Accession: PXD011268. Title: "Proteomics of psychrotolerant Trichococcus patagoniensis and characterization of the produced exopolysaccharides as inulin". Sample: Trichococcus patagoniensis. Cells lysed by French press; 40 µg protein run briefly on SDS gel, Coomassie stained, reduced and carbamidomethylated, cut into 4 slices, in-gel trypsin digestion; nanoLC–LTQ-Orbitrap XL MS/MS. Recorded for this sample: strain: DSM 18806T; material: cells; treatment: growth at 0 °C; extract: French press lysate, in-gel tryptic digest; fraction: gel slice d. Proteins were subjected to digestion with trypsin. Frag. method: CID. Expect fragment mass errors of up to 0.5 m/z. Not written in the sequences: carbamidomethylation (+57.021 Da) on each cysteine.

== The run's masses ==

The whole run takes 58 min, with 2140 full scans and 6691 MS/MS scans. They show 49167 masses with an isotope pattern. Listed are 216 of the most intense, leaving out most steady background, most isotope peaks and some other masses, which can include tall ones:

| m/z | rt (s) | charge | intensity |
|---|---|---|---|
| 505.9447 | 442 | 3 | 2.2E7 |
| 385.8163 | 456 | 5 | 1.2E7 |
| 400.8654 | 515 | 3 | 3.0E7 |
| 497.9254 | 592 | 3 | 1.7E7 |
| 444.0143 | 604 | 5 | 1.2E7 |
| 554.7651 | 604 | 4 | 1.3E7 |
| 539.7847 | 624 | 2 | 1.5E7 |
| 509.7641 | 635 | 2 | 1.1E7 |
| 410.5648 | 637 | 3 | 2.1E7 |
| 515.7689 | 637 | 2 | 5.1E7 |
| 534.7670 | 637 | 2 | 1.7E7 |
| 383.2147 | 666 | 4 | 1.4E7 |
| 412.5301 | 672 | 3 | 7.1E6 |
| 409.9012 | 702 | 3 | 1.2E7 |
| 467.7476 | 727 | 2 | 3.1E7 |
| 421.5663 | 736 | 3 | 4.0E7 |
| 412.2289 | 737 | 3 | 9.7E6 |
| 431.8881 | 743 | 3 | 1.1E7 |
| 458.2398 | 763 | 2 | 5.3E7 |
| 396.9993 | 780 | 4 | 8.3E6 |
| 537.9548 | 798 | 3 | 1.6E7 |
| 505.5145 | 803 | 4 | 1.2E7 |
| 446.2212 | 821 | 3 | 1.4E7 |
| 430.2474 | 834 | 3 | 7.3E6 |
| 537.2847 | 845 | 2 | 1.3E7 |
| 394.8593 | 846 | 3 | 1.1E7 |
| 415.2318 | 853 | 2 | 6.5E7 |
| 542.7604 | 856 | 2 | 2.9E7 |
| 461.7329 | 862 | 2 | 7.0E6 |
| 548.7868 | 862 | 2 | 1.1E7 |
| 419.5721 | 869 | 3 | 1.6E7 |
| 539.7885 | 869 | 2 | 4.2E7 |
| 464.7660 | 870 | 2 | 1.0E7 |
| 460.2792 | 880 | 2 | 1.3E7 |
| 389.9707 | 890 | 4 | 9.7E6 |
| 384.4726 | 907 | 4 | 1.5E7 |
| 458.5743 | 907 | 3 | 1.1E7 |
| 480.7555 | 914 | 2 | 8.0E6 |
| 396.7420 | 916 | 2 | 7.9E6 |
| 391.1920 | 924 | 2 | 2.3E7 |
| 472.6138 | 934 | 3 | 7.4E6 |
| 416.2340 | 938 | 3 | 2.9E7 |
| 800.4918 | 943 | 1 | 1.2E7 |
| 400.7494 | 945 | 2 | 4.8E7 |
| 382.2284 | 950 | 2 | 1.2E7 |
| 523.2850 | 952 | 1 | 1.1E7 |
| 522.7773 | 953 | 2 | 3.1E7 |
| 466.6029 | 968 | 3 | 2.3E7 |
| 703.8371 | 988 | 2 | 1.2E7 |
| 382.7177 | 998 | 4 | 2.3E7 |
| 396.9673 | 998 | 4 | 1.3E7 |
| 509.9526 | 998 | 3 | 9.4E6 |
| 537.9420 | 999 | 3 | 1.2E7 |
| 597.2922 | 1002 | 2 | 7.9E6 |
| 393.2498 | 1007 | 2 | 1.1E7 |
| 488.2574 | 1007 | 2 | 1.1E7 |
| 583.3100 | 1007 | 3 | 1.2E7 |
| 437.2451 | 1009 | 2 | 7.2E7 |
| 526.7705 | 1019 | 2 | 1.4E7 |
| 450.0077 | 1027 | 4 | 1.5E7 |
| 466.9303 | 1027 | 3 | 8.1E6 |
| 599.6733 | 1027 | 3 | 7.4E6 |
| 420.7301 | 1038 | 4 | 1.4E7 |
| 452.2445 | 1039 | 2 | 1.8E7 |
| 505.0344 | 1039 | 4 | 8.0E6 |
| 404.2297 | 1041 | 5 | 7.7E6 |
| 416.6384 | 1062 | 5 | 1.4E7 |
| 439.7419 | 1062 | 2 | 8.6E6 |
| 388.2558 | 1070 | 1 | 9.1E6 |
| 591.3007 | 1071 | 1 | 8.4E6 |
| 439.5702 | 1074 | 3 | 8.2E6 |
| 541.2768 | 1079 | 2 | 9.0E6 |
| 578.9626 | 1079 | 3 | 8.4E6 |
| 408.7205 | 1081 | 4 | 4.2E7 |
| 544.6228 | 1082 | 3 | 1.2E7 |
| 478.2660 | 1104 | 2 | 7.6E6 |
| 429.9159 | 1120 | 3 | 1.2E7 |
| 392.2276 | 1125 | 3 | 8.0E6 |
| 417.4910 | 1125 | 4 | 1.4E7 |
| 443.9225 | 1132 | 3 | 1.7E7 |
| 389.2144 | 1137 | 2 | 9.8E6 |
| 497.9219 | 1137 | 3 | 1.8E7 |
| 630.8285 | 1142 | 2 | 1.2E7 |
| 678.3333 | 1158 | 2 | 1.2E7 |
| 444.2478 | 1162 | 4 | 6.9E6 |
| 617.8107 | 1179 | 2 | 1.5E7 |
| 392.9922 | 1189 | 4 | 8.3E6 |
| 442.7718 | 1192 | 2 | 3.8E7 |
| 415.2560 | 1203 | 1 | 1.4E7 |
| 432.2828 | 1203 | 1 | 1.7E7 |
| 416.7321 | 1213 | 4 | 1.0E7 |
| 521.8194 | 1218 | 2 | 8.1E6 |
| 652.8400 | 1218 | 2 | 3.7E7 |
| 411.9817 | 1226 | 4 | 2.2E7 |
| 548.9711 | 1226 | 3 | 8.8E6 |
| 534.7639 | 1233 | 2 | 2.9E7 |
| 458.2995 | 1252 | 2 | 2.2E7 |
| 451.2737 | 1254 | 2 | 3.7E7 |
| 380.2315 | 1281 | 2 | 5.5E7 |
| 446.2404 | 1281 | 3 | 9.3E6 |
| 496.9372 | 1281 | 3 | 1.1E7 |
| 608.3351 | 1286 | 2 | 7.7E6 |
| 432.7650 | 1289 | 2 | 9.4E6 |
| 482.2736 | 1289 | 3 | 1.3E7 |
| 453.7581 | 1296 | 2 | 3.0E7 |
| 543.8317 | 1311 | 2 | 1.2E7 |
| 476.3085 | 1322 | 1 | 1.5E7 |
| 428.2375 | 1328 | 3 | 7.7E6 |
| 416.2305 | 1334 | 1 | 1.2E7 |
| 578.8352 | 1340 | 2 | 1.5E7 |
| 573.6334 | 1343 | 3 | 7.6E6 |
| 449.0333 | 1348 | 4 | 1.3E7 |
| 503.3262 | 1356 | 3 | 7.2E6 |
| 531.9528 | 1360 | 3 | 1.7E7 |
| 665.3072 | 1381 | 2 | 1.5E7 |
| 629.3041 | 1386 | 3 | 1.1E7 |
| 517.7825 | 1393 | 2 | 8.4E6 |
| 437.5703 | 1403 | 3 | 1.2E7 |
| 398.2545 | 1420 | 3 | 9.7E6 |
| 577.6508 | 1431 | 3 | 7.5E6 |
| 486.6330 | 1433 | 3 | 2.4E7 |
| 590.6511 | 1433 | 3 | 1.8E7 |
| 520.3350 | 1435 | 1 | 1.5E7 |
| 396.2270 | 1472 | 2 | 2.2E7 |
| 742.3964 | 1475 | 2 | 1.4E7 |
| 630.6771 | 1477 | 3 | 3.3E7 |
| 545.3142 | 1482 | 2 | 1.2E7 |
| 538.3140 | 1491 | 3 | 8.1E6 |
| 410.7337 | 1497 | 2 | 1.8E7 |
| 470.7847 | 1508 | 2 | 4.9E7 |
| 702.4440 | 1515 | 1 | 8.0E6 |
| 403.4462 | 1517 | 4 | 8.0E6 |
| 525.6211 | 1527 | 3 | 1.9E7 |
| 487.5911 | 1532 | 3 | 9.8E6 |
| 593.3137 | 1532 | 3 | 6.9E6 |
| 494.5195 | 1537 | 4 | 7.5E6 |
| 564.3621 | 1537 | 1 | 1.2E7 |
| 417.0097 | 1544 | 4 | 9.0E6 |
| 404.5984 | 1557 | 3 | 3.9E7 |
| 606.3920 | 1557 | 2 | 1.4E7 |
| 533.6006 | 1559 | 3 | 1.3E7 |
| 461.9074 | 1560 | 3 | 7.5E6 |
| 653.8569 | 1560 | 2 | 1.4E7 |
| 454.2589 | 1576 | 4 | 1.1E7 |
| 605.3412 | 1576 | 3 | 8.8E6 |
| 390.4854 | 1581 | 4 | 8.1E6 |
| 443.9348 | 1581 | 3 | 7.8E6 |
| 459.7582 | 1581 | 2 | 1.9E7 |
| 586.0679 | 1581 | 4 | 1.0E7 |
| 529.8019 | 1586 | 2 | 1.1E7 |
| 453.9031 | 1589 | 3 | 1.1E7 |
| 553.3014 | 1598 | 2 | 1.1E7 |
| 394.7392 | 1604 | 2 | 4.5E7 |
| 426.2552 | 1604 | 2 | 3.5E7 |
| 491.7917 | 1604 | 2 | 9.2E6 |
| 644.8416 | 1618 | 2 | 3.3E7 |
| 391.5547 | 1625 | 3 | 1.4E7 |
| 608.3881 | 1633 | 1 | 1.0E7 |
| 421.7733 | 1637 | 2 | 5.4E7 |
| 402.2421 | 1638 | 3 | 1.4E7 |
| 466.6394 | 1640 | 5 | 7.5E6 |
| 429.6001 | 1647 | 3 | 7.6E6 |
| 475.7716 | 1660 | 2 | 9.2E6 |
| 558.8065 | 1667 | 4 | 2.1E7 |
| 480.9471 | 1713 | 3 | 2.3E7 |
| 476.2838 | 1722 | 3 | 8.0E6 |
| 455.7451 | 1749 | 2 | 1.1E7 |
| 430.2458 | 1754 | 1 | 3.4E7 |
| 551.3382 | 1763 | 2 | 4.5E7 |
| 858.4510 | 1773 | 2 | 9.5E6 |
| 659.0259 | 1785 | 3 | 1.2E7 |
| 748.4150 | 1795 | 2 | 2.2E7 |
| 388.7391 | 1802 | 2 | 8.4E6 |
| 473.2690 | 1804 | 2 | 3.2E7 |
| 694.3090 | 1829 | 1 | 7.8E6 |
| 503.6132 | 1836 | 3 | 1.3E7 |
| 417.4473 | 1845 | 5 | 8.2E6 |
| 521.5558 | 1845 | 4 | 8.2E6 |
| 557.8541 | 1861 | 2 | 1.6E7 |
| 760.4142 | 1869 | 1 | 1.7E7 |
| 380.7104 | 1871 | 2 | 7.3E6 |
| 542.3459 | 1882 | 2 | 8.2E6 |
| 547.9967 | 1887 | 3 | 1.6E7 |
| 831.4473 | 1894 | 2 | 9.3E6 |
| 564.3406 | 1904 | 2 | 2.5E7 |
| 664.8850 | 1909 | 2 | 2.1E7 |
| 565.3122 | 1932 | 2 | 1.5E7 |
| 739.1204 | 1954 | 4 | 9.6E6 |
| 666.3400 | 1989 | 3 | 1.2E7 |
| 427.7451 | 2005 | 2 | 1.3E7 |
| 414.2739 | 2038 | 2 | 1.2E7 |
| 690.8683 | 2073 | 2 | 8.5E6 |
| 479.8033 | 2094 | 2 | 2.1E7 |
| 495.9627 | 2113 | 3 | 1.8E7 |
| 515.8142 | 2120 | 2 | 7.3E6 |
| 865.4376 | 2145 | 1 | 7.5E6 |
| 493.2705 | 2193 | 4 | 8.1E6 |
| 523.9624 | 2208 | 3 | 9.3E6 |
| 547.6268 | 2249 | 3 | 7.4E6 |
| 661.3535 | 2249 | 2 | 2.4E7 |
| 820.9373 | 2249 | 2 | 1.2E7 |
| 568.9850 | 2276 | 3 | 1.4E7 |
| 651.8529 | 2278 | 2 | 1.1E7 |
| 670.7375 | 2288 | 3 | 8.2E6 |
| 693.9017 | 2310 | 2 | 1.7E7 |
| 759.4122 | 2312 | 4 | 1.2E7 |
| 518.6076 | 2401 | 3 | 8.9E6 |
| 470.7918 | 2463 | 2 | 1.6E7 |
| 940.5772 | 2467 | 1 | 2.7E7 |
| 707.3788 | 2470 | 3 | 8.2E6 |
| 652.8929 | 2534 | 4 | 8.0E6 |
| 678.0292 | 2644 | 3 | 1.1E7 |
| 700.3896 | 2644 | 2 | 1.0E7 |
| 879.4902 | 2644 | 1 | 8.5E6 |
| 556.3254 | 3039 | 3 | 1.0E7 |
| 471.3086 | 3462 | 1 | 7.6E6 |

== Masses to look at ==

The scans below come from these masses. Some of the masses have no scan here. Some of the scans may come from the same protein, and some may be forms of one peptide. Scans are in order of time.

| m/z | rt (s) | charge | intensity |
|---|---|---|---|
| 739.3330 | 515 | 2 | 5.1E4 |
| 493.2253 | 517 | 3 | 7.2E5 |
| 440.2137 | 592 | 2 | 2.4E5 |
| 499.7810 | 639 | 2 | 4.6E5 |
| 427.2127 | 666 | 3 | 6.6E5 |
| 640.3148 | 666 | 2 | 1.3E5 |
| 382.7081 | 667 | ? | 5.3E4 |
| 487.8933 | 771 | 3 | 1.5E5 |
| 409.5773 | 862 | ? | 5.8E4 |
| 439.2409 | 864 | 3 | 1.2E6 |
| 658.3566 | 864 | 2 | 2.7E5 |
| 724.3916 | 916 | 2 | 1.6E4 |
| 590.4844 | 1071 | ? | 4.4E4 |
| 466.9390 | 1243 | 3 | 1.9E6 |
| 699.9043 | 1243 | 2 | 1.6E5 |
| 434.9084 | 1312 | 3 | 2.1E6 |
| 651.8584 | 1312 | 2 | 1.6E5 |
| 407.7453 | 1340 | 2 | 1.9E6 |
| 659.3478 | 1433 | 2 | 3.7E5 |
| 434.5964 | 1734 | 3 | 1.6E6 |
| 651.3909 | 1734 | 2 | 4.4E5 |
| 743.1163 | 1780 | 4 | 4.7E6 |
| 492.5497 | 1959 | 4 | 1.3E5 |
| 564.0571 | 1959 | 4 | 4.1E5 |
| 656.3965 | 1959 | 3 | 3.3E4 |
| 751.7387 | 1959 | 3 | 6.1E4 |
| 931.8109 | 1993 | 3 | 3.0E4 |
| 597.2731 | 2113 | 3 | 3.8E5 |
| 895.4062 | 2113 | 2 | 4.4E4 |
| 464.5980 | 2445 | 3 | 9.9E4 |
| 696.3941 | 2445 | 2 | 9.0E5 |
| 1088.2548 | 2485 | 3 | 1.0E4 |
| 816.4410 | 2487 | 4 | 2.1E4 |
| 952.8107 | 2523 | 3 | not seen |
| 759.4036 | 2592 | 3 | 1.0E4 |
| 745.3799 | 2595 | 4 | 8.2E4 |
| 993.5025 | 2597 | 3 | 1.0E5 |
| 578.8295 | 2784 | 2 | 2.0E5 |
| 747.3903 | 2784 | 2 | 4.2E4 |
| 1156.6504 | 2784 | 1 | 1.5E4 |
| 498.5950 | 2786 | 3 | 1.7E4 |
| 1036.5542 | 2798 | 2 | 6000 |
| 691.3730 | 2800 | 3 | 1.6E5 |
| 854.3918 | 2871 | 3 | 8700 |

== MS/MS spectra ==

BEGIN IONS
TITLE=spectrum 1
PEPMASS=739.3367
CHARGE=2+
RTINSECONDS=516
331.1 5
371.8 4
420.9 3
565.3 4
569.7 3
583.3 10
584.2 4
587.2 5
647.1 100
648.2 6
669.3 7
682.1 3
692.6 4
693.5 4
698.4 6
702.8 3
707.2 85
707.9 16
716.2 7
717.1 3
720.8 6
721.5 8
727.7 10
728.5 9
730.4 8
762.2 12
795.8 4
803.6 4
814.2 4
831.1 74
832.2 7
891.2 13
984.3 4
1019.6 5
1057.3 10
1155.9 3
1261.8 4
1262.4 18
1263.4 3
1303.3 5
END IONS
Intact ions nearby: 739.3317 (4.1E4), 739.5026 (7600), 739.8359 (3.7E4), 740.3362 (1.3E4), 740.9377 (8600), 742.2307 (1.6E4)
Peptide: SKDQQEDPEVM[Oxidation]R
P(correct): 0.99
From: 7, 8-dihydropterin-6-yl-methyl-4-(Beta-D-ribofuranosyl)aminobenzene 5'-phosphate synthase (C8U37_10847, A0A2T5IL12)
Fragment annotation: 331.1 b3 | 587.2 b5 | 647.1 y5 | 648.2 y5 isotope | 716.2 b6 | 717.1 b6 isotope | 730.4 precursor-H2O(2+) | 762.2 y6 | 814.2 b7-NH3 | 831.1 b7 | 832.2 b7 isotope | 891.2 y7 | 1057.3 b9 | 1262.4 y10 | 1263.4 y10 isotope | 1303.3 b11

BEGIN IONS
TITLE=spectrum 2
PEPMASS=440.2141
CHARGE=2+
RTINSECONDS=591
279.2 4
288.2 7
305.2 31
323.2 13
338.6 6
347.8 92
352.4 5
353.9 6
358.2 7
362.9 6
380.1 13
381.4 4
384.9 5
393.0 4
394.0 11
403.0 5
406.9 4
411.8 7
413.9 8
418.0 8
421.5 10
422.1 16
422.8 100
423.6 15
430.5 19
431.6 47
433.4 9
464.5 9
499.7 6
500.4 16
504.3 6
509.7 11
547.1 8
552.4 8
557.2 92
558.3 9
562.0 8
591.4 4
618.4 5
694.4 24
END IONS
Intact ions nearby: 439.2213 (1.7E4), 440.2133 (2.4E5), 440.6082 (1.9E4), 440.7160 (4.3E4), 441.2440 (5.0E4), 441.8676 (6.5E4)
Peptide: not identified

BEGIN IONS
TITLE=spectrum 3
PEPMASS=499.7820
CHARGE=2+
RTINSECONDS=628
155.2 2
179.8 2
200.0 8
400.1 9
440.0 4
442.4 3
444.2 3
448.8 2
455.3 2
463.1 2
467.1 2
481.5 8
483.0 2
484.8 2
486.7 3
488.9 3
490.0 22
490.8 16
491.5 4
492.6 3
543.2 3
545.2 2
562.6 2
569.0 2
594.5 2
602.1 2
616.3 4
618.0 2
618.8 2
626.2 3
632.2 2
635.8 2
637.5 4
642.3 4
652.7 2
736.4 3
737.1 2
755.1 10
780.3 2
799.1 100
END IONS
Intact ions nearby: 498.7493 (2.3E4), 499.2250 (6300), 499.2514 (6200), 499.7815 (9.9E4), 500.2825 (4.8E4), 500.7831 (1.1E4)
Peptide: AKPESLEPK
P(correct): 0.80
From: PTS system mannose-specific EIIAB component (C8U37_10881, A0A2T5IL11), if the peptide is right
Fragment annotation: 200.0 b2 | 400.1 y7(2+) | 626.2 b6 | 755.1 b7 | 799.1 y7

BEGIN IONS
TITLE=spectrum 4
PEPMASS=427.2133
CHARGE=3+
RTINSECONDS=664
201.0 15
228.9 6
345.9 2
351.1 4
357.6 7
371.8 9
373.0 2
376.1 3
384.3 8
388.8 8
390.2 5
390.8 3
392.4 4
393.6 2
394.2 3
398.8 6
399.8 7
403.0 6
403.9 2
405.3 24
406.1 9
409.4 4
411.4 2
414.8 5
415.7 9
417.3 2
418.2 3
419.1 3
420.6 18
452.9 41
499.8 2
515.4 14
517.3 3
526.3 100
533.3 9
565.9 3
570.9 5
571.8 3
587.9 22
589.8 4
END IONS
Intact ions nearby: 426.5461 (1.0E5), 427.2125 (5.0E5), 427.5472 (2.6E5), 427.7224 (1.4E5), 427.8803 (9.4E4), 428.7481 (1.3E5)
Peptide: DLM[Oxidation]VDQSKKAE
P(correct): 0.85
From: Large-conductance mechanosensitive channel (mscL, A0A2T5IFN9)
Fragment annotation: 201.0 y2-H2O or a2 | 376.1 b3 | 452.9 y8(2+) | 526.3 y9(2+)

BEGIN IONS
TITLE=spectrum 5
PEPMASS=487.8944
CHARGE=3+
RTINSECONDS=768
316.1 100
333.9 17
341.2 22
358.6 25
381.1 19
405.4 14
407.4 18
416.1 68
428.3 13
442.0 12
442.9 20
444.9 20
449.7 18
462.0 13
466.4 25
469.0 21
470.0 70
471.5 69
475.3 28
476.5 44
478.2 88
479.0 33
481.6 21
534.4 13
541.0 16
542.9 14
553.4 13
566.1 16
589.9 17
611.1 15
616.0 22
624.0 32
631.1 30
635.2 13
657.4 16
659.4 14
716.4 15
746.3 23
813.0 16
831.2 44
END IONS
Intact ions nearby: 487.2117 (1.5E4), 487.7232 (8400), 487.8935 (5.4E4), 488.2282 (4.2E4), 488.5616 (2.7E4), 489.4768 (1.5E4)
Relative to scan 1, the neutral mass is about 16.00 Da lighter. Shared peaks include scan 1's b6 and b7. Shifted by that mass: scan 1's y5 to 631.1, y6 to 746.3.
Peptide: SKDQQEDPEVMR
P(correct): 0.99
From: 7, 8-dihydropterin-6-yl-methyl-4-(Beta-D-ribofuranosyl)aminobenzene 5'-phosphate synthase (C8U37_10847, A0A2T5IL12)
Fragment annotation: 316.1 y5(2+) | 358.6 b6(2+) | 416.1 b7(2+) | 442.0 b4-NH3 | 566.1 y9(2+) | 624.0 y10(2+) | 631.1 y5 | 716.4 b6 | 746.3 y6 | 831.2 b7

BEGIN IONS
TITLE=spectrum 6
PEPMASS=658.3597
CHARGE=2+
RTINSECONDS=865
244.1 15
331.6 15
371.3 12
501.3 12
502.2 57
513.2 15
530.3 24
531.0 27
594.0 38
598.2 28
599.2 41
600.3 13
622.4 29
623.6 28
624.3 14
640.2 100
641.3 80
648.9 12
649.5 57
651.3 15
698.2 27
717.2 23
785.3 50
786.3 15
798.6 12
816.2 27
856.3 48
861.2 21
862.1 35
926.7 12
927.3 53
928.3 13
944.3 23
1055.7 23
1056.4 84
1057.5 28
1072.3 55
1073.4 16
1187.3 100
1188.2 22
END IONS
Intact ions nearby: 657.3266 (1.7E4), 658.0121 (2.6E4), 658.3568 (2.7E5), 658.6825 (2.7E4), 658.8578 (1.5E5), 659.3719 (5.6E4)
Peptide: KMEAASVVQQPK
P(correct): 0.99
From: PTS system mannose-specific EIIAB component (C8U37_10881, A0A2T5IL11)
Fragment annotation: 244.1 y2 | 513.2 b5-H2O | 531.0 b5 | 594.0 y11(2+) | 599.2 y5 | 600.3 y5 isotope | 649.5 precursor-H2O(2+) | 698.2 y6 | 717.2 b7 | 785.3 y7 | 786.3 y7 isotope | 816.2 b8 | 856.3 y8 | 927.3 y9 | 928.3 y9 isotope | 944.3 b9 | 1056.4 y10 | 1057.5 y10 isotope | 1072.3 b10 | 1073.4 b10 isotope | 1187.3 y11 | 1188.2 y11 isotope

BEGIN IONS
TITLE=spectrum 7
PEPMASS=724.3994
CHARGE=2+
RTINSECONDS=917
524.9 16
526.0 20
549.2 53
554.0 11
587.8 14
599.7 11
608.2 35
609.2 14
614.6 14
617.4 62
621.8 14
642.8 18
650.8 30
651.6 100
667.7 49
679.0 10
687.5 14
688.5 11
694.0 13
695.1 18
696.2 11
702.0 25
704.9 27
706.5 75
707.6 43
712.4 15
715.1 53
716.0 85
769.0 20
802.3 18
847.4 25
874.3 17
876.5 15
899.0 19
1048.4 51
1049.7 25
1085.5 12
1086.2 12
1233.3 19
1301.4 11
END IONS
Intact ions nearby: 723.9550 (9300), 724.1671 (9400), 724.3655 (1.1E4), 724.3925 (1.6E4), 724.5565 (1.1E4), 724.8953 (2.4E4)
Peptide: ITGQSNQGITTTVK
P(correct): 0.90
From: Putative OsmC-like protein (C8U37_12823, A0A2T5I9J5)
Fragment annotation: 524.9 y10(2+) | 549.2 y5 | 617.4 y12(2+) | 667.7 y13(2+) | 715.1 precursor-H2O(2+) | 847.4 y8 | 1048.4 y10 | 1233.3 y12 | 1301.4 b13

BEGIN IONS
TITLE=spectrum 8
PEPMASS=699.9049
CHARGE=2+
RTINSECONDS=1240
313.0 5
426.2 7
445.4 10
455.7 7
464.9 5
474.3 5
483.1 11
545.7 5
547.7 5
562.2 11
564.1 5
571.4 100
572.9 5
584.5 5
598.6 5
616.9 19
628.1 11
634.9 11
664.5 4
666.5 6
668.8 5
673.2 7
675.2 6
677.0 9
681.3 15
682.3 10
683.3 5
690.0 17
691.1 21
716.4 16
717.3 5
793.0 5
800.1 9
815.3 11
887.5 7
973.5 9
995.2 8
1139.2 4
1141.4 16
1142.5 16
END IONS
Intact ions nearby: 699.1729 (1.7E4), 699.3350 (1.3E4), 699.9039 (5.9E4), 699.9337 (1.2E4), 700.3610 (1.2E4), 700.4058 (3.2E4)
Peptide: GSLPAGTVVGDGKIK
P(correct): 0.99
From: PTS system mannose-specific EIIAB component (C8U37_10881, A0A2T5IL11)
Fragment annotation: 426.2 b5 | 445.4 y4 | 483.1 b6 | 571.4 y12(2+) | 584.5 b7 | 628.1 y13(2+) | 691.1 precursor-H2O(2+) | 716.4 y7 | 717.3 y7 isotope | 815.3 y8 | 973.5 y10 | 1141.4 y12

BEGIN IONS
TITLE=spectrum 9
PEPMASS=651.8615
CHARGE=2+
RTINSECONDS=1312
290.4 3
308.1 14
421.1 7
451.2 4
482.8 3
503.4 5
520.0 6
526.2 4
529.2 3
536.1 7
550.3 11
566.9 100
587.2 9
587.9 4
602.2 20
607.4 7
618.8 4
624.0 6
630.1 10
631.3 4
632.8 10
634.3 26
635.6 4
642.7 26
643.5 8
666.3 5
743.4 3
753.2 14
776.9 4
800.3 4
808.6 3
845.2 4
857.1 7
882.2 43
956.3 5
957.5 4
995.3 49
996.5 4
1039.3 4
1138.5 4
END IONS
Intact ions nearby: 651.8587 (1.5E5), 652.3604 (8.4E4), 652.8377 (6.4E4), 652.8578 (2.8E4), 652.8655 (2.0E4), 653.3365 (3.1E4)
Peptide: VAHLESYGVTVK
P(correct): 0.99
From: 3-oxoacyl-[acyl-carrier-protein] reductase (C8U37_10975, A0A2T5IKF3)
Fragment annotation: 308.1 b3 | 421.1 b4 | 503.4 y5 | 550.3 b5 | 566.9 y10(2+) | 602.2 y11(2+) | 642.7 precursor-H2O(2+) | 666.3 y6 | 753.2 y7 | 800.3 b7 | 857.1 b8 | 882.2 y8 | 956.3 b9 | 995.3 y9 | 996.5 y9 isotope | 1039.3 b10-H2O | 1138.5 b11-H2O

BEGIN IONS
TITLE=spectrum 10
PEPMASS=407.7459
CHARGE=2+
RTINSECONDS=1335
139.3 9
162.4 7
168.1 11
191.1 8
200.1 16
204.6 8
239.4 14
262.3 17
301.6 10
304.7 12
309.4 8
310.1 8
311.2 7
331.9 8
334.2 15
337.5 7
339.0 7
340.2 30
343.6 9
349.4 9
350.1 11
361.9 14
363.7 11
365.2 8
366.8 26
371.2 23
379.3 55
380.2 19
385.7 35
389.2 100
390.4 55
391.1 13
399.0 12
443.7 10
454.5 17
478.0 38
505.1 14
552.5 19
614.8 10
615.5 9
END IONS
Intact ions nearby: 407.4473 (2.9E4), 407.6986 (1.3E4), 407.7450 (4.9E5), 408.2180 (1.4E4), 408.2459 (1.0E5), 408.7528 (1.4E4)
Peptide: unassigned

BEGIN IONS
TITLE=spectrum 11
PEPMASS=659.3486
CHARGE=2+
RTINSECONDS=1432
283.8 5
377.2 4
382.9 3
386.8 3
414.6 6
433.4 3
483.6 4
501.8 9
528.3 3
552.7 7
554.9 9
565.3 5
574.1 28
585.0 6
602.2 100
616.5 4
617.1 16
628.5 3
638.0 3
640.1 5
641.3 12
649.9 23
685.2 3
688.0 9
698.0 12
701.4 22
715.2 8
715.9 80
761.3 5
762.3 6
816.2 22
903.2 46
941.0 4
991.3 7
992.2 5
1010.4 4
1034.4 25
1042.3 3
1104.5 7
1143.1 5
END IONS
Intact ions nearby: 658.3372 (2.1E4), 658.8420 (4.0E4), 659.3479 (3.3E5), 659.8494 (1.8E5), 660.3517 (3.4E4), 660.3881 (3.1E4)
Peptide: VAIMSDVPQTTR
P(correct): 0.99
From: GTPase Era (era, A0A2T5IKB9)
Fragment annotation: 377.2 y3 | 574.1 y10(2+) | 585.0 y5-NH3 | 602.2 y5 | 617.1 b6 | 649.9 precursor-H2O(2+) | 698.0 b7-H2O | 701.4 y6 | 715.9 b7 | 816.2 y7 | 903.2 y8 | 1034.4 y9 | 1042.3 b10

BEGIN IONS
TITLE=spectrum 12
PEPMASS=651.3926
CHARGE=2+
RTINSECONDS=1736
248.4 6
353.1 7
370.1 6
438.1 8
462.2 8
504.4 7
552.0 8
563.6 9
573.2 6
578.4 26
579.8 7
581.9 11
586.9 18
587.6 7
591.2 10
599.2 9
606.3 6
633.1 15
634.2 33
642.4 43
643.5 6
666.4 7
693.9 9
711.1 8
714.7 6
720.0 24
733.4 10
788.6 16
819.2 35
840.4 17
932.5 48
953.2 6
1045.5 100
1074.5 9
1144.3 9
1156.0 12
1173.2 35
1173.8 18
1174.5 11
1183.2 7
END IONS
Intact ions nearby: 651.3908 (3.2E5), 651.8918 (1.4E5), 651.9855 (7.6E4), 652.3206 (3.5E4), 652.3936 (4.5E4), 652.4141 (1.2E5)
Peptide: KQLLVEELTTK
P(correct): 0.99
From: Large ribosomal subunit protein uL10 (rplJ, A0A2T5IJD6)
Fragment annotation: 353.1 b3-NH3 | 370.1 b3 | 462.2 y4 | 573.2 y5-H2O | 578.4 b10(2+) or y10-H2O(2+) | 591.2 y5 | 642.4 precursor-H2O(2+) | 711.1 b6 | 720.0 y6 | 819.2 y7 | 840.4 b7 | 932.5 y8 | 1045.5 y9 | 1173.8 y10

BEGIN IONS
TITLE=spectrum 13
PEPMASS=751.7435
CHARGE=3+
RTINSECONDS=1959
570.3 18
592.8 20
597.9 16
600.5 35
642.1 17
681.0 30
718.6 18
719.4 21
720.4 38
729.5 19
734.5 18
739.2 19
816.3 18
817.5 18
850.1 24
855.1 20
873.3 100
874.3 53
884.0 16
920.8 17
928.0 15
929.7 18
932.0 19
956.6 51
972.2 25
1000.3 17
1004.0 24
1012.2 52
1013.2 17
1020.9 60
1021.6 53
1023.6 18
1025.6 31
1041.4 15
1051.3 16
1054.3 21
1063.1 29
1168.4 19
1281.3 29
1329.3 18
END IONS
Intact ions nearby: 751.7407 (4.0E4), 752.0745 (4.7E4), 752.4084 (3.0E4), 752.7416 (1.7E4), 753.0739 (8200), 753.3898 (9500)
Peptide: VIEGGVKIEELNVGSMAHSVGK
P(correct): 0.99
From: PTS system mannose-specific EIIAB component (C8U37_10881, A0A2T5IL11)
Fragment annotation: 597.9 y6 | 600.5 y12(2+) | 681.0 y20(3+) | 719.4 b14(2+) | 729.5 y14(2+) or y7 | 816.3 y8 | 850.1 y16(2+) | 873.3 y9 | 874.3 y9 isotope | 928.0 y18(2+) | 956.6 y19(2+) | 972.2 y10 | 1020.9 y20(2+) | 1025.6 b20(2+) | 1054.3 b10 | 1281.3 b12

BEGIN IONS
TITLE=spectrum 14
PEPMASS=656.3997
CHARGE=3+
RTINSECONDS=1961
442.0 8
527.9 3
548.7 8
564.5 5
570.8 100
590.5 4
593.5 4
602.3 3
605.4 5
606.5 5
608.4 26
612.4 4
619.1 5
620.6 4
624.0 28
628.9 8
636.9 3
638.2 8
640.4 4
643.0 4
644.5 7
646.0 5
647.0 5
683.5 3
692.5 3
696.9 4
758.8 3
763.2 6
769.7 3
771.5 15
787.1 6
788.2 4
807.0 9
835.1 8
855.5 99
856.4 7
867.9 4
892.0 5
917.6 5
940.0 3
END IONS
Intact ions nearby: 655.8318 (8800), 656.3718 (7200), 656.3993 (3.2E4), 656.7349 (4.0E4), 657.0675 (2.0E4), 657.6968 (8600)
Peptide: GSLPAGTVVGDGKIKLSLVR
P(correct): 0.90
From: PTS system mannose-specific EIIAB component (C8U37_10881, A0A2T5IL11)
Fragment annotation: 570.8 b13(2+) or y17(3+) | 593.5 y11(2+) | 608.4 y18(3+) | 643.0 y12(2+) | 692.5 y13(2+) | 771.5 y15(2+) | 807.0 y16(2+) | 855.5 y17(2+)

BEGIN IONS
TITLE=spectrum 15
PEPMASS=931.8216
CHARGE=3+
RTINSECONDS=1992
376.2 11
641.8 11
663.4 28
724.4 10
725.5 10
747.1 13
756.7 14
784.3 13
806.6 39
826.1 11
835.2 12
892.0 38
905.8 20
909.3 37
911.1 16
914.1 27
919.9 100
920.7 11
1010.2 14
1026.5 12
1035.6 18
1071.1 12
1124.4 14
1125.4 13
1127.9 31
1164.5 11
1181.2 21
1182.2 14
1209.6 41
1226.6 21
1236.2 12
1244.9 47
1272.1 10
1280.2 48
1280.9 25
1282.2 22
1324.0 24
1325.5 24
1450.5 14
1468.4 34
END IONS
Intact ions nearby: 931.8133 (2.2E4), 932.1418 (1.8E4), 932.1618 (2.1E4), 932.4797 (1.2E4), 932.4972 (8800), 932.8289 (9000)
Peptide: QRAGSIINISSVVGETGNTGQANYAASK
P(correct): 0.98
From: 3-oxoacyl-[acyl-carrier-protein] reductase (C8U37_10975, A0A2T5IKF3)
Fragment annotation: 376.2 y4 | 641.8 y13(2+) | 663.4 b13(2+) | 756.7 b15(2+) | 784.3 y16(2+) | 806.6 b16(2+) | 835.2 b17(2+) or y8-NH3 | 892.0 b18(2+) | 909.3 y9 | 1010.2 y10 | 1026.5 b21-H2O(2+) | 1035.6 b21(2+) | 1071.1 b22(2+) | 1124.4 y11 | 1127.9 b23(2+) | 1164.5 y12-NH3 | 1181.2 y12 | 1182.2 y12 isotope | 1209.6 b24(2+) | 1226.6 b12 | 1236.2 b25-H2O(2+) | 1244.9 b25(2+) | 1272.1 b26-NH3(2+) or b26-H2O(2+) | 1280.2 b26(2+) | 1282.2 y13 | 1324.0 b27(2+) or y27-H2O(2+) | 1325.5 b13 | 1450.5 y15-H2O | 1468.4 y15

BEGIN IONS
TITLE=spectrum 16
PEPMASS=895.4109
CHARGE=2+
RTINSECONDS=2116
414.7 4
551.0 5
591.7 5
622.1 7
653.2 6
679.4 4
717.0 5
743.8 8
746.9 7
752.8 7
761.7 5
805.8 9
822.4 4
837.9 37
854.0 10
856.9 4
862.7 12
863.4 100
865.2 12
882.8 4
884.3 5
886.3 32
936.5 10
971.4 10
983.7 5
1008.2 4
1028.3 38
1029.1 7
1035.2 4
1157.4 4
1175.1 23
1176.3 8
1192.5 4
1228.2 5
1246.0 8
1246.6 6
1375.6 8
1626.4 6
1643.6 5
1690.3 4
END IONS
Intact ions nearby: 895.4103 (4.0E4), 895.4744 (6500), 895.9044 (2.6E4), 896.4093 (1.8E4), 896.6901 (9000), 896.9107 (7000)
Peptide: DGIEEAFGSFDAM[Oxidation]KEK
P(correct): 0.99
From: Superoxide dismutase (C8U37_1074, A0A2T5ILD0)
Fragment annotation: 551.0 y4 | 622.1 y5 | 679.4 y12-H2O(2+) | 743.8 y13-H2O(2+) | 752.8 y13(2+) | 822.4 b15(2+) | 837.9 y15(2+) | 884.3 y7 | 886.3 precursor-H2O(2+) | 971.4 y8 | 1028.3 y9 | 1029.1 y9 isotope | 1157.4 y10-H2O | 1175.1 y10 | 1176.3 y10 isotope | 1246.6 y11 | 1375.6 y12 | 1626.4 b15-NH3 | 1643.6 b15

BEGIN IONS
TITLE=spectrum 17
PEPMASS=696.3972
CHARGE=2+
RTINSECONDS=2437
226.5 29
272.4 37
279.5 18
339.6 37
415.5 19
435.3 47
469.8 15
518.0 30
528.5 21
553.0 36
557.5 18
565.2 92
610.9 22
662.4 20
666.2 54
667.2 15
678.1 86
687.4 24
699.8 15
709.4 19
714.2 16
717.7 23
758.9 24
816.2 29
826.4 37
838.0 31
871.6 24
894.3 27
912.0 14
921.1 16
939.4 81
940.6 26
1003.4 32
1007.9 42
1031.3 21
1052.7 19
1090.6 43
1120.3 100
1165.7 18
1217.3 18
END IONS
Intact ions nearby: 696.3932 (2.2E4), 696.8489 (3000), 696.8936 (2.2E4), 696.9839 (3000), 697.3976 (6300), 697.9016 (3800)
Peptide: LLLLGSSCIYPR
P(correct): 0.95
From: GDP-L-fucose synthase (fcl, A0A2T5IQ35)
Fragment annotation: 272.4 y2 | 435.3 y3 | 687.4 precursor-H2O(2+) | 826.4 b8-H2O | 939.4 y8 | 1052.7 y9 | 1165.7 y10

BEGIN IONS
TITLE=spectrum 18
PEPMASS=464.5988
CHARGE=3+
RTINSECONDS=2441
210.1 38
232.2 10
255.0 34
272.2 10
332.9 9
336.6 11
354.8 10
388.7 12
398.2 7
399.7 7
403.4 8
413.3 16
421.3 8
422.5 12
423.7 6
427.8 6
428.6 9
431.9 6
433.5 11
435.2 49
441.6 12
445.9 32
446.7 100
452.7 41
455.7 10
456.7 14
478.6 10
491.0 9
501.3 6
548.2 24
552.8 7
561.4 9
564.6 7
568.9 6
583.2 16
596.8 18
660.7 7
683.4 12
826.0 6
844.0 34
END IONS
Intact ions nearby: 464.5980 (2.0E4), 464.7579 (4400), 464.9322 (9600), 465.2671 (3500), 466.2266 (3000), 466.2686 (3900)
Peptide: LLLLGSSCIYPR
P(correct): 0.99
From: GDP-L-fucose synthase (fcl, A0A2T5IQ35)
Fragment annotation: 272.2 y2 | 354.8 y5(2+) | 398.2 y6(2+) | 422.5 b8(2+) | 435.2 y3 | 441.6 y7(2+) | 548.2 y4 | 583.2 y10(2+)

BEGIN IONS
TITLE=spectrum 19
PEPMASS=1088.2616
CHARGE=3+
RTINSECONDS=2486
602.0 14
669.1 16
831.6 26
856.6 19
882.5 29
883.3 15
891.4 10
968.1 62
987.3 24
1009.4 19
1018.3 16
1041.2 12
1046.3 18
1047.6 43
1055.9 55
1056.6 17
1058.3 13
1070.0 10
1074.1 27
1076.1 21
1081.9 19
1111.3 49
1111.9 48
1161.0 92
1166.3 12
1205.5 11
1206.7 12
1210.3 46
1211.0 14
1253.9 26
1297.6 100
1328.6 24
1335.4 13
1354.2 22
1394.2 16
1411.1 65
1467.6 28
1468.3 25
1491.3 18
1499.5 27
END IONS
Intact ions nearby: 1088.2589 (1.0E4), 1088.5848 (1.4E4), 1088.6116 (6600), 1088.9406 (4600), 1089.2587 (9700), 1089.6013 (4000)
Peptide: AGSIINISSVVGETGNTGQANYAASKAGIIGLTK
P(correct): 0.90
From: 3-oxoacyl-[acyl-carrier-protein] reductase (C8U37_10975, A0A2T5IKF3)
Fragment annotation: 669.1 b7 | 831.6 y17(2+) | 882.5 y18(2+) | 968.1 y20(2+) | 987.3 y10 | 1009.4 y21-H2O(2+) | 1018.3 y21(2+) | 1058.3 y11 or b22-H2O(2+) | 1111.3 y23(2+) | 1161.0 y24(2+) | 1210.3 y25(2+) | 1253.9 y26(2+) | 1297.6 y27(2+) | 1328.6 b14 | 1354.2 y28(2+) | 1411.1 y29(2+) | 1467.6 y30(2+) | 1499.5 b16

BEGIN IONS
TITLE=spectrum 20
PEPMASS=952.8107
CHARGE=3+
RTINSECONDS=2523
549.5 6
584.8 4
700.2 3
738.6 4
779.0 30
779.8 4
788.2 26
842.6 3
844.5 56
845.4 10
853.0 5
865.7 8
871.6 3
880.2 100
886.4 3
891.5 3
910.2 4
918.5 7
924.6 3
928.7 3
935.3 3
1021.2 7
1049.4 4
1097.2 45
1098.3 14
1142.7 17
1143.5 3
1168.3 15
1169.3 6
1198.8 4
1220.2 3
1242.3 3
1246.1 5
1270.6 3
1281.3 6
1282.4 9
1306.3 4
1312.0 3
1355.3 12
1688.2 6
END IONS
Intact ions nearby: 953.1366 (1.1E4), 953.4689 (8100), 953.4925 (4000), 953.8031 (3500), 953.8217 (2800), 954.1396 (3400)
Peptide: N[Ammonia-loss]NGGGHANHSLFWTVLAPNAGGEPTGAVK
P(correct): 0.30
Other possibilities: NN[Ammonia-loss]GGGHANHSLFWTVLAPNAGGEPTGAVK (0.30); NNGGGHAN[Ammonia-loss]HSLFWTVLAPNAGGEPTGAVK (0.10)
From: Superoxide dismutase (C8U37_1074, A0A2T5ILD0), if the peptide is right
Fragment annotation for the leading candidate: 584.8 y13(2+) | 738.6 b14(2+) | 779.0 b15-H2O(2+) | 788.2 b15(2+) | 844.5 b16(2+) or y25(3+) | 880.2 b17(2+) | 886.4 y10 | 928.7 b18(2+) | 1021.2 b20(2+) | 1097.2 y12 | 1098.3 y12 isotope | 1142.7 b23(2+) | 1168.3 y13 | 1169.3 y13 isotope | 1270.6 b26(2+) | 1281.3 y14 | 1355.3 b28(2+)

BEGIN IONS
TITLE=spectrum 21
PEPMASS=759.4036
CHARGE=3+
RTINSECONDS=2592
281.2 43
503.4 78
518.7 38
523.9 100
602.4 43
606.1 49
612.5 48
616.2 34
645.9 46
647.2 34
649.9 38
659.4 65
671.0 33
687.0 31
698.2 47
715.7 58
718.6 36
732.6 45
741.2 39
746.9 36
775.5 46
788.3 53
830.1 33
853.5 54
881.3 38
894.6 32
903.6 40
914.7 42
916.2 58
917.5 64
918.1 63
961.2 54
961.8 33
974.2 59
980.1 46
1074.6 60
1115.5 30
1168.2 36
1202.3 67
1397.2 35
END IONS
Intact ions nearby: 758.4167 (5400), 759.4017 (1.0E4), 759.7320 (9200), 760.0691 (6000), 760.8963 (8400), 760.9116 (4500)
Peptide: LSEIEKTCQLLADEIEKTR
P(correct): 0.90
From: V-type ATP synthase subunit D (atpD, A0A2T5IRF9)
Fragment annotation: 645.9 y5 | 917.5 y15(2+) | 961.2 y8 or b8 | 974.2 y16(2+) | 1202.3 b10

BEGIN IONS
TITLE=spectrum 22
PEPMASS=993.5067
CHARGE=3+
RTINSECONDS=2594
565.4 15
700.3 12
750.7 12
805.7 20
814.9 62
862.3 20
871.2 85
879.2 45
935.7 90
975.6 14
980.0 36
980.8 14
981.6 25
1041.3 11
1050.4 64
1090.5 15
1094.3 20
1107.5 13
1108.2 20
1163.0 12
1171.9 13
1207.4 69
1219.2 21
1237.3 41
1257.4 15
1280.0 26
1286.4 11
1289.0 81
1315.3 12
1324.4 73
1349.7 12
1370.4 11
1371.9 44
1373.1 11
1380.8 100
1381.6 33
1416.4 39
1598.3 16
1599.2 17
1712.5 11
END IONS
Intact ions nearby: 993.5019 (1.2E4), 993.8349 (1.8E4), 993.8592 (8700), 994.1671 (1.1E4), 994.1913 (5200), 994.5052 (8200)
Peptide: M[Oxidation]AEQPIREDSLLTGALEQTNEAYALAK
P(correct): 0.99
From: GDP-L-fucose synthase (fcl, A0A2T5IQ35)
Fragment annotation: 700.3 b12(2+) | 750.7 b13(2+) | 805.7 b15-H2O(2+) | 814.9 b15(2+) | 862.3 b16-H2O(2+) or y8-NH3 | 871.2 b16(2+) | 879.2 y8 | 935.7 b17(2+) | 980.0 y9 | 1041.3 b19-H2O(2+) | 1050.4 b19(2+) | 1107.5 b20(2+) | 1108.2 y10 | 1163.0 b21-H2O(2+) | 1171.9 b21(2+) | 1207.4 b22(2+) | 1219.2 y11-H2O | 1237.3 y11 | 1280.0 b23-H2O(2+) | 1286.4 b11 | 1289.0 b23(2+) | 1324.4 b24(2+) | 1380.8 y25(2+) or b25(2+) | 1416.4 y26(2+) or b26(2+)

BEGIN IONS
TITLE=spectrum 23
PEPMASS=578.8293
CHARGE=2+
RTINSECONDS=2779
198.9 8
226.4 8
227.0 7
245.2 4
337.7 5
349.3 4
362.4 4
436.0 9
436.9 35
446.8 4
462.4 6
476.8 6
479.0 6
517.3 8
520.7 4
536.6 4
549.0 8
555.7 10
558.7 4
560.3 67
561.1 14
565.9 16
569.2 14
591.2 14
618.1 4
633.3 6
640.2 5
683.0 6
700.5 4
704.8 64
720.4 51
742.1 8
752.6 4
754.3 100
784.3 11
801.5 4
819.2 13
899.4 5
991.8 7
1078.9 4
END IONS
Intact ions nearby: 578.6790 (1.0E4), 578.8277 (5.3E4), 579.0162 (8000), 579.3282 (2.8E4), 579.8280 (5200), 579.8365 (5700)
Against scan 12, the neutral mass is about 145.13 Da lighter. Shared peaks include that scan's y4, y5, y6 and y7. Moved by the same mass: scan 12's b6 to 565.9 (b5 here).
Peptide: [Gln->pyro-Glu]-QLLVEELTTK
P(correct): 0.99
From: Large ribosomal subunit protein uL10 (rplJ, A0A2T5IJD6)
Fragment annotation: 349.3 y3 | 436.9 b4 | 462.4 y4 | 549.0 b5-NH3 | 565.9 b5 | 591.2 y5 | 720.4 y6 | 819.2 y7

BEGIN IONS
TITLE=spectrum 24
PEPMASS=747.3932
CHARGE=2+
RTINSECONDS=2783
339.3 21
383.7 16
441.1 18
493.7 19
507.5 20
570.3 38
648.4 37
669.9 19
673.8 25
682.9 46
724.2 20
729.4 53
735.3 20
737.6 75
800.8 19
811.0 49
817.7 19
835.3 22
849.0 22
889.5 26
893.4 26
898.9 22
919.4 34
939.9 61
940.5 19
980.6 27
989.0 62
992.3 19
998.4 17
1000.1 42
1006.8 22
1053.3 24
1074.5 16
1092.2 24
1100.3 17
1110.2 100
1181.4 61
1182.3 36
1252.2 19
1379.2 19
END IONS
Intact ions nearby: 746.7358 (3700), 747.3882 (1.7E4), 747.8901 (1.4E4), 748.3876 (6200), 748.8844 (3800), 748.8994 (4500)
Peptide: AAVAAGLEGMESIFK
P(correct): 0.99
From: Large ribosomal subunit protein uL10 (rplJ, A0A2T5IJD6)
Fragment annotation: 441.1 b6 | 682.9 b8 | 811.0 y7 | 1000.1 b11 | 1053.3 y9 | 1092.2 y10-H2O | 1110.2 y10 | 1181.4 y11 | 1182.3 y11 isotope | 1252.2 y12

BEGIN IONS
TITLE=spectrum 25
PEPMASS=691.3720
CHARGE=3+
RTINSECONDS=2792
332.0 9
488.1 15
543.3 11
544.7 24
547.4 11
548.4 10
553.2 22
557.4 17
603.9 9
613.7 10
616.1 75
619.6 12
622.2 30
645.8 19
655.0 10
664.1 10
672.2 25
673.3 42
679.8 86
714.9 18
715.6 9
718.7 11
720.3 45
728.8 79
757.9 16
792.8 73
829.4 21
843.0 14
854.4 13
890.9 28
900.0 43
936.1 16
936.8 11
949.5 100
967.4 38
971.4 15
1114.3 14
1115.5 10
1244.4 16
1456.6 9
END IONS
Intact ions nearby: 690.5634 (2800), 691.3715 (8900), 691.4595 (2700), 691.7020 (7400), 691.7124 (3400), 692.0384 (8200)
Peptide: FGNTHALLLFENVQDVVR
P(correct): 0.99
From: PTS system mannose-specific EIIAB component (C8U37_10881, A0A2T5IL11)
Fragment annotation: 488.1 y4 | 553.2 y9(2+) | 613.7 b11-NH3(2+) or b11-H2O(2+) | 616.1 y5 | 622.2 b11(2+) | 679.8 b12(2+) | 720.3 b13-NH3(2+) or b13-H2O(2+) | 728.8 b13(2+) | 792.8 b14(2+) | 829.4 y7 | 854.4 b8 | 890.9 b16-H2O(2+) | 900.0 b16(2+) | 949.5 b17(2+) | 967.4 b9 | 1114.3 b10 | 1115.5 b10 isotope | 1456.6 b13

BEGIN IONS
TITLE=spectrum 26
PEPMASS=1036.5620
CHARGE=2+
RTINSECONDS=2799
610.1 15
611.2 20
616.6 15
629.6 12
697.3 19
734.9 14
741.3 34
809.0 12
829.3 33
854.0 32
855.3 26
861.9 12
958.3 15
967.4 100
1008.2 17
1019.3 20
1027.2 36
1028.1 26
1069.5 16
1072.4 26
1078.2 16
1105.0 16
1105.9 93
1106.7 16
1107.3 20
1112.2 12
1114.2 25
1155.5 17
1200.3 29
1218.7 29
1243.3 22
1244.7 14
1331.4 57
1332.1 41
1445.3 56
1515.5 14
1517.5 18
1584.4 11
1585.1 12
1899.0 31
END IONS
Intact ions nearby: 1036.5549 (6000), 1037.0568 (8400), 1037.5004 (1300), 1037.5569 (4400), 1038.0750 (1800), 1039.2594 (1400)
Peptide: FGNTHALLLFENVQDVVR
P(correct): 0.99
From: PTS system mannose-specific EIIAB component (C8U37_10881, A0A2T5IL11)
Fragment annotation: 610.1 b6-H2O | 611.2 b6-NH3 | 697.3 y6-H2O | 741.3 b7 | 829.3 y7 | 958.3 y8 | 967.4 b9 | 1027.2 precursor-H2O(2+) | 1218.7 y10 | 1243.3 b11 | 1331.4 y11

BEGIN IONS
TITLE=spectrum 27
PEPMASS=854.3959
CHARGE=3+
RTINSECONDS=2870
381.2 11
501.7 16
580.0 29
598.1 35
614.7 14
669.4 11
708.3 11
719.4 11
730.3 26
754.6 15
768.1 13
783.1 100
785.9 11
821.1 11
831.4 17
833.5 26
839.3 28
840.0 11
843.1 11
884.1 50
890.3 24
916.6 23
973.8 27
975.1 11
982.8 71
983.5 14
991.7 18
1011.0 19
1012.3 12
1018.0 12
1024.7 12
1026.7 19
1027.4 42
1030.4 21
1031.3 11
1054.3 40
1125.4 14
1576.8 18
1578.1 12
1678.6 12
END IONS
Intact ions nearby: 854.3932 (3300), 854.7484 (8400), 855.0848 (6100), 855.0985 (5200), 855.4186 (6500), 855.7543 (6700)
Peptide: IDSWLDPFGDSTGDAYQLAQSM[Oxidation]K
P(correct): 0.90
From: Rod shape determining protein RodA (C8U37_1122, A0A2T5IIR6)
Fragment annotation: 381.2 y3 | 580.0 y5 | 614.7 y11(2+) | 708.3 y13(2+) | 730.3 b6 | 916.6 y17(2+) | 973.8 y18(2+) | 982.8 b18-H2O(2+) | 991.7 b18(2+) | 1018.0 b19-H2O(2+) | 1027.4 b19(2+) | 1030.4 y19(2+) | 1125.4 b21-H2O(2+)

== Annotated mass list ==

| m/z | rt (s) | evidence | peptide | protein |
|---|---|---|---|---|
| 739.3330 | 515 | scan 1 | SKDQQEDPEVM[Oxidation]R | 7, 8-dihydropterin-6-yl-methyl-4-(Beta-D-ribofuranosyl)aminobenzene 5'-phosphate synthase (A0A2T5IL12) |
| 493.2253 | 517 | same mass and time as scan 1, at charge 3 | SKDQQEDPEVM[Oxidation]R | 7, 8-dihydropterin-6-yl-methyl-4-(Beta-D-ribofuranosyl)aminobenzene 5'-phosphate synthase (A0A2T5IL12) |
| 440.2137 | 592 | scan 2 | unassigned | - |
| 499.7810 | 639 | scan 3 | AKPESLEPK (uncertain) | PTS system mannose-specific EIIAB component (A0A2T5IL11), if the peptide is right |
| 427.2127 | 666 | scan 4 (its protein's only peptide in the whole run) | DLM[Oxidation]VDQSKKAE | mscL (rests on one peptide) |
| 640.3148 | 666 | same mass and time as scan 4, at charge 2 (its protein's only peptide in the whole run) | DLM[Oxidation]VDQSKKAE | mscL (rests on one peptide) |
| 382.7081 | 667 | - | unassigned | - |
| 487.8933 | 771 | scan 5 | SKDQQEDPEVMR | 7, 8-dihydropterin-6-yl-methyl-4-(Beta-D-ribofuranosyl)aminobenzene 5'-phosphate synthase (A0A2T5IL12) |
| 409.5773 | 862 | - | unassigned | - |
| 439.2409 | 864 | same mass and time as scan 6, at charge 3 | KMEAASVVQQPK | PTS system mannose-specific EIIAB component (A0A2T5IL11) |
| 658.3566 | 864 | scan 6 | KMEAASVVQQPK | PTS system mannose-specific EIIAB component (A0A2T5IL11) |
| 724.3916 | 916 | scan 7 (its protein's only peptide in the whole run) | ITGQSNQGITTTVK | Putative OsmC-like protein (A0A2T5I9J5) (rests on one peptide) |
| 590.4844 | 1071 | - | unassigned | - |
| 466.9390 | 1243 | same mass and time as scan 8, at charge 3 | GSLPAGTVVGDGKIK | PTS system mannose-specific EIIAB component (A0A2T5IL11) |
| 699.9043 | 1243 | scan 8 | GSLPAGTVVGDGKIK | PTS system mannose-specific EIIAB component (A0A2T5IL11) |
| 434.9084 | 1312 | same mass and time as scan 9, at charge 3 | VAHLESYGVTVK | 3-oxoacyl-[acyl-carrier-protein] reductase (A0A2T5IKF3) |
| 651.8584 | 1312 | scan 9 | VAHLESYGVTVK | 3-oxoacyl-[acyl-carrier-protein] reductase (A0A2T5IKF3) |
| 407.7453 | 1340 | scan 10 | unassigned | - |
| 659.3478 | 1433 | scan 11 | VAIMSDVPQTTR | era |
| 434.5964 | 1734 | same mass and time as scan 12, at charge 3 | KQLLVEELTTK | rplJ |
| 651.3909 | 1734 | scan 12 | KQLLVEELTTK | rplJ |
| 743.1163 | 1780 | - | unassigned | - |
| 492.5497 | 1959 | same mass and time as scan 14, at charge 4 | GSLPAGTVVGDGKIKLSLVR | PTS system mannose-specific EIIAB component (A0A2T5IL11) |
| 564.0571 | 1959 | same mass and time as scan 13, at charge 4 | VIEGGVKIEELNVGSMAHSVGK | PTS system mannose-specific EIIAB component (A0A2T5IL11) |
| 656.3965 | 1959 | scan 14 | GSLPAGTVVGDGKIKLSLVR | PTS system mannose-specific EIIAB component (A0A2T5IL11) |
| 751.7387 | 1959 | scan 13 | VIEGGVKIEELNVGSMAHSVGK | PTS system mannose-specific EIIAB component (A0A2T5IL11) |
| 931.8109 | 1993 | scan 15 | QRAGSIINISSVVGETGNTGQANYAASK | 3-oxoacyl-[acyl-carrier-protein] reductase (A0A2T5IKF3) |
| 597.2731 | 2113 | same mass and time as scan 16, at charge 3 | DGIEEAFGSFDAM[Oxidation]KEK | Superoxide dismutase (A0A2T5ILD0) |
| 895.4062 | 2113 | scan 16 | DGIEEAFGSFDAM[Oxidation]KEK | Superoxide dismutase (A0A2T5ILD0) |
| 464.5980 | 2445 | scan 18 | LLLLGSSCIYPR | fcl |
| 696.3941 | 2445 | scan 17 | LLLLGSSCIYPR | fcl |
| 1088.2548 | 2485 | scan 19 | AGSIINISSVVGETGNTGQANYAASKAGIIGLTK | 3-oxoacyl-[acyl-carrier-protein] reductase (A0A2T5IKF3) |
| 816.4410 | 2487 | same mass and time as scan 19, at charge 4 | AGSIINISSVVGETGNTGQANYAASKAGIIGLTK | 3-oxoacyl-[acyl-carrier-protein] reductase (A0A2T5IKF3) |
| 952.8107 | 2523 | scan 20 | N[Ammonia-loss]NGGGHANHSLFWTVLAPNAGGEPTGAVK (only a guess) | Superoxide dismutase (A0A2T5ILD0), if the peptide is right |
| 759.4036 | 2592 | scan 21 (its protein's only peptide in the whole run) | LSEIEKTCQLLADEIEKTR | atpD (rests on one peptide) |
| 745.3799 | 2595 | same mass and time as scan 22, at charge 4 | M[Oxidation]AEQPIREDSLLTGALEQTNEAYALAK | fcl |
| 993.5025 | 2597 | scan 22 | M[Oxidation]AEQPIREDSLLTGALEQTNEAYALAK | fcl |
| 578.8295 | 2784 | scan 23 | [Gln->pyro-Glu]-QLLVEELTTK | rplJ |
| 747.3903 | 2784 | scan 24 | AAVAAGLEGMESIFK | rplJ |
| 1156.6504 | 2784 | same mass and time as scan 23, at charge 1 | [Gln->pyro-Glu]-QLLVEELTTK | rplJ |
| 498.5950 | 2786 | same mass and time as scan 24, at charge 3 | AAVAAGLEGMESIFK | rplJ |
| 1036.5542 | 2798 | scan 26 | FGNTHALLLFENVQDVVR | PTS system mannose-specific EIIAB component (A0A2T5IL11) |
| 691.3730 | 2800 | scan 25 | FGNTHALLLFENVQDVVR | PTS system mannose-specific EIIAB component (A0A2T5IL11) |
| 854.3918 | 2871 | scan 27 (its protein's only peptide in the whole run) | IDSWLDPFGDSTGDAYQLAQSM[Oxidation]K | Rod shape determining protein RodA (A0A2T5IIR6) (rests on one peptide) |

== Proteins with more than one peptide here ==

- Scans 6, 8, 13, 14, 25 and 26: 5 peptides of PTS system mannose-specific EIIAB component (C8U37_10881, A0A2T5IL11). These scans cover residues 137-168 and 235-274 of its 328 residues. Scan 3 may belong here too.
- Scans 9, 15 and 19: 3 peptides of 3-oxoacyl-[acyl-carrier-protein] reductase (C8U37_10975, A0A2T5IKF3). These scans cover residues 45-56 and 130-165 of its 243 residues.
- Scans 12, 23 and 24: 3 peptides of Large ribosomal subunit protein uL10 (rplJ, A0A2T5IJD6). These scans cover residues 9-19 and 64-78 of its 166 residues.
- Scans 17, 18 and 22: 2 peptides of GDP-L-fucose synthase (fcl, A0A2T5IQ35). These scans cover residues 103-141 of its 313 residues.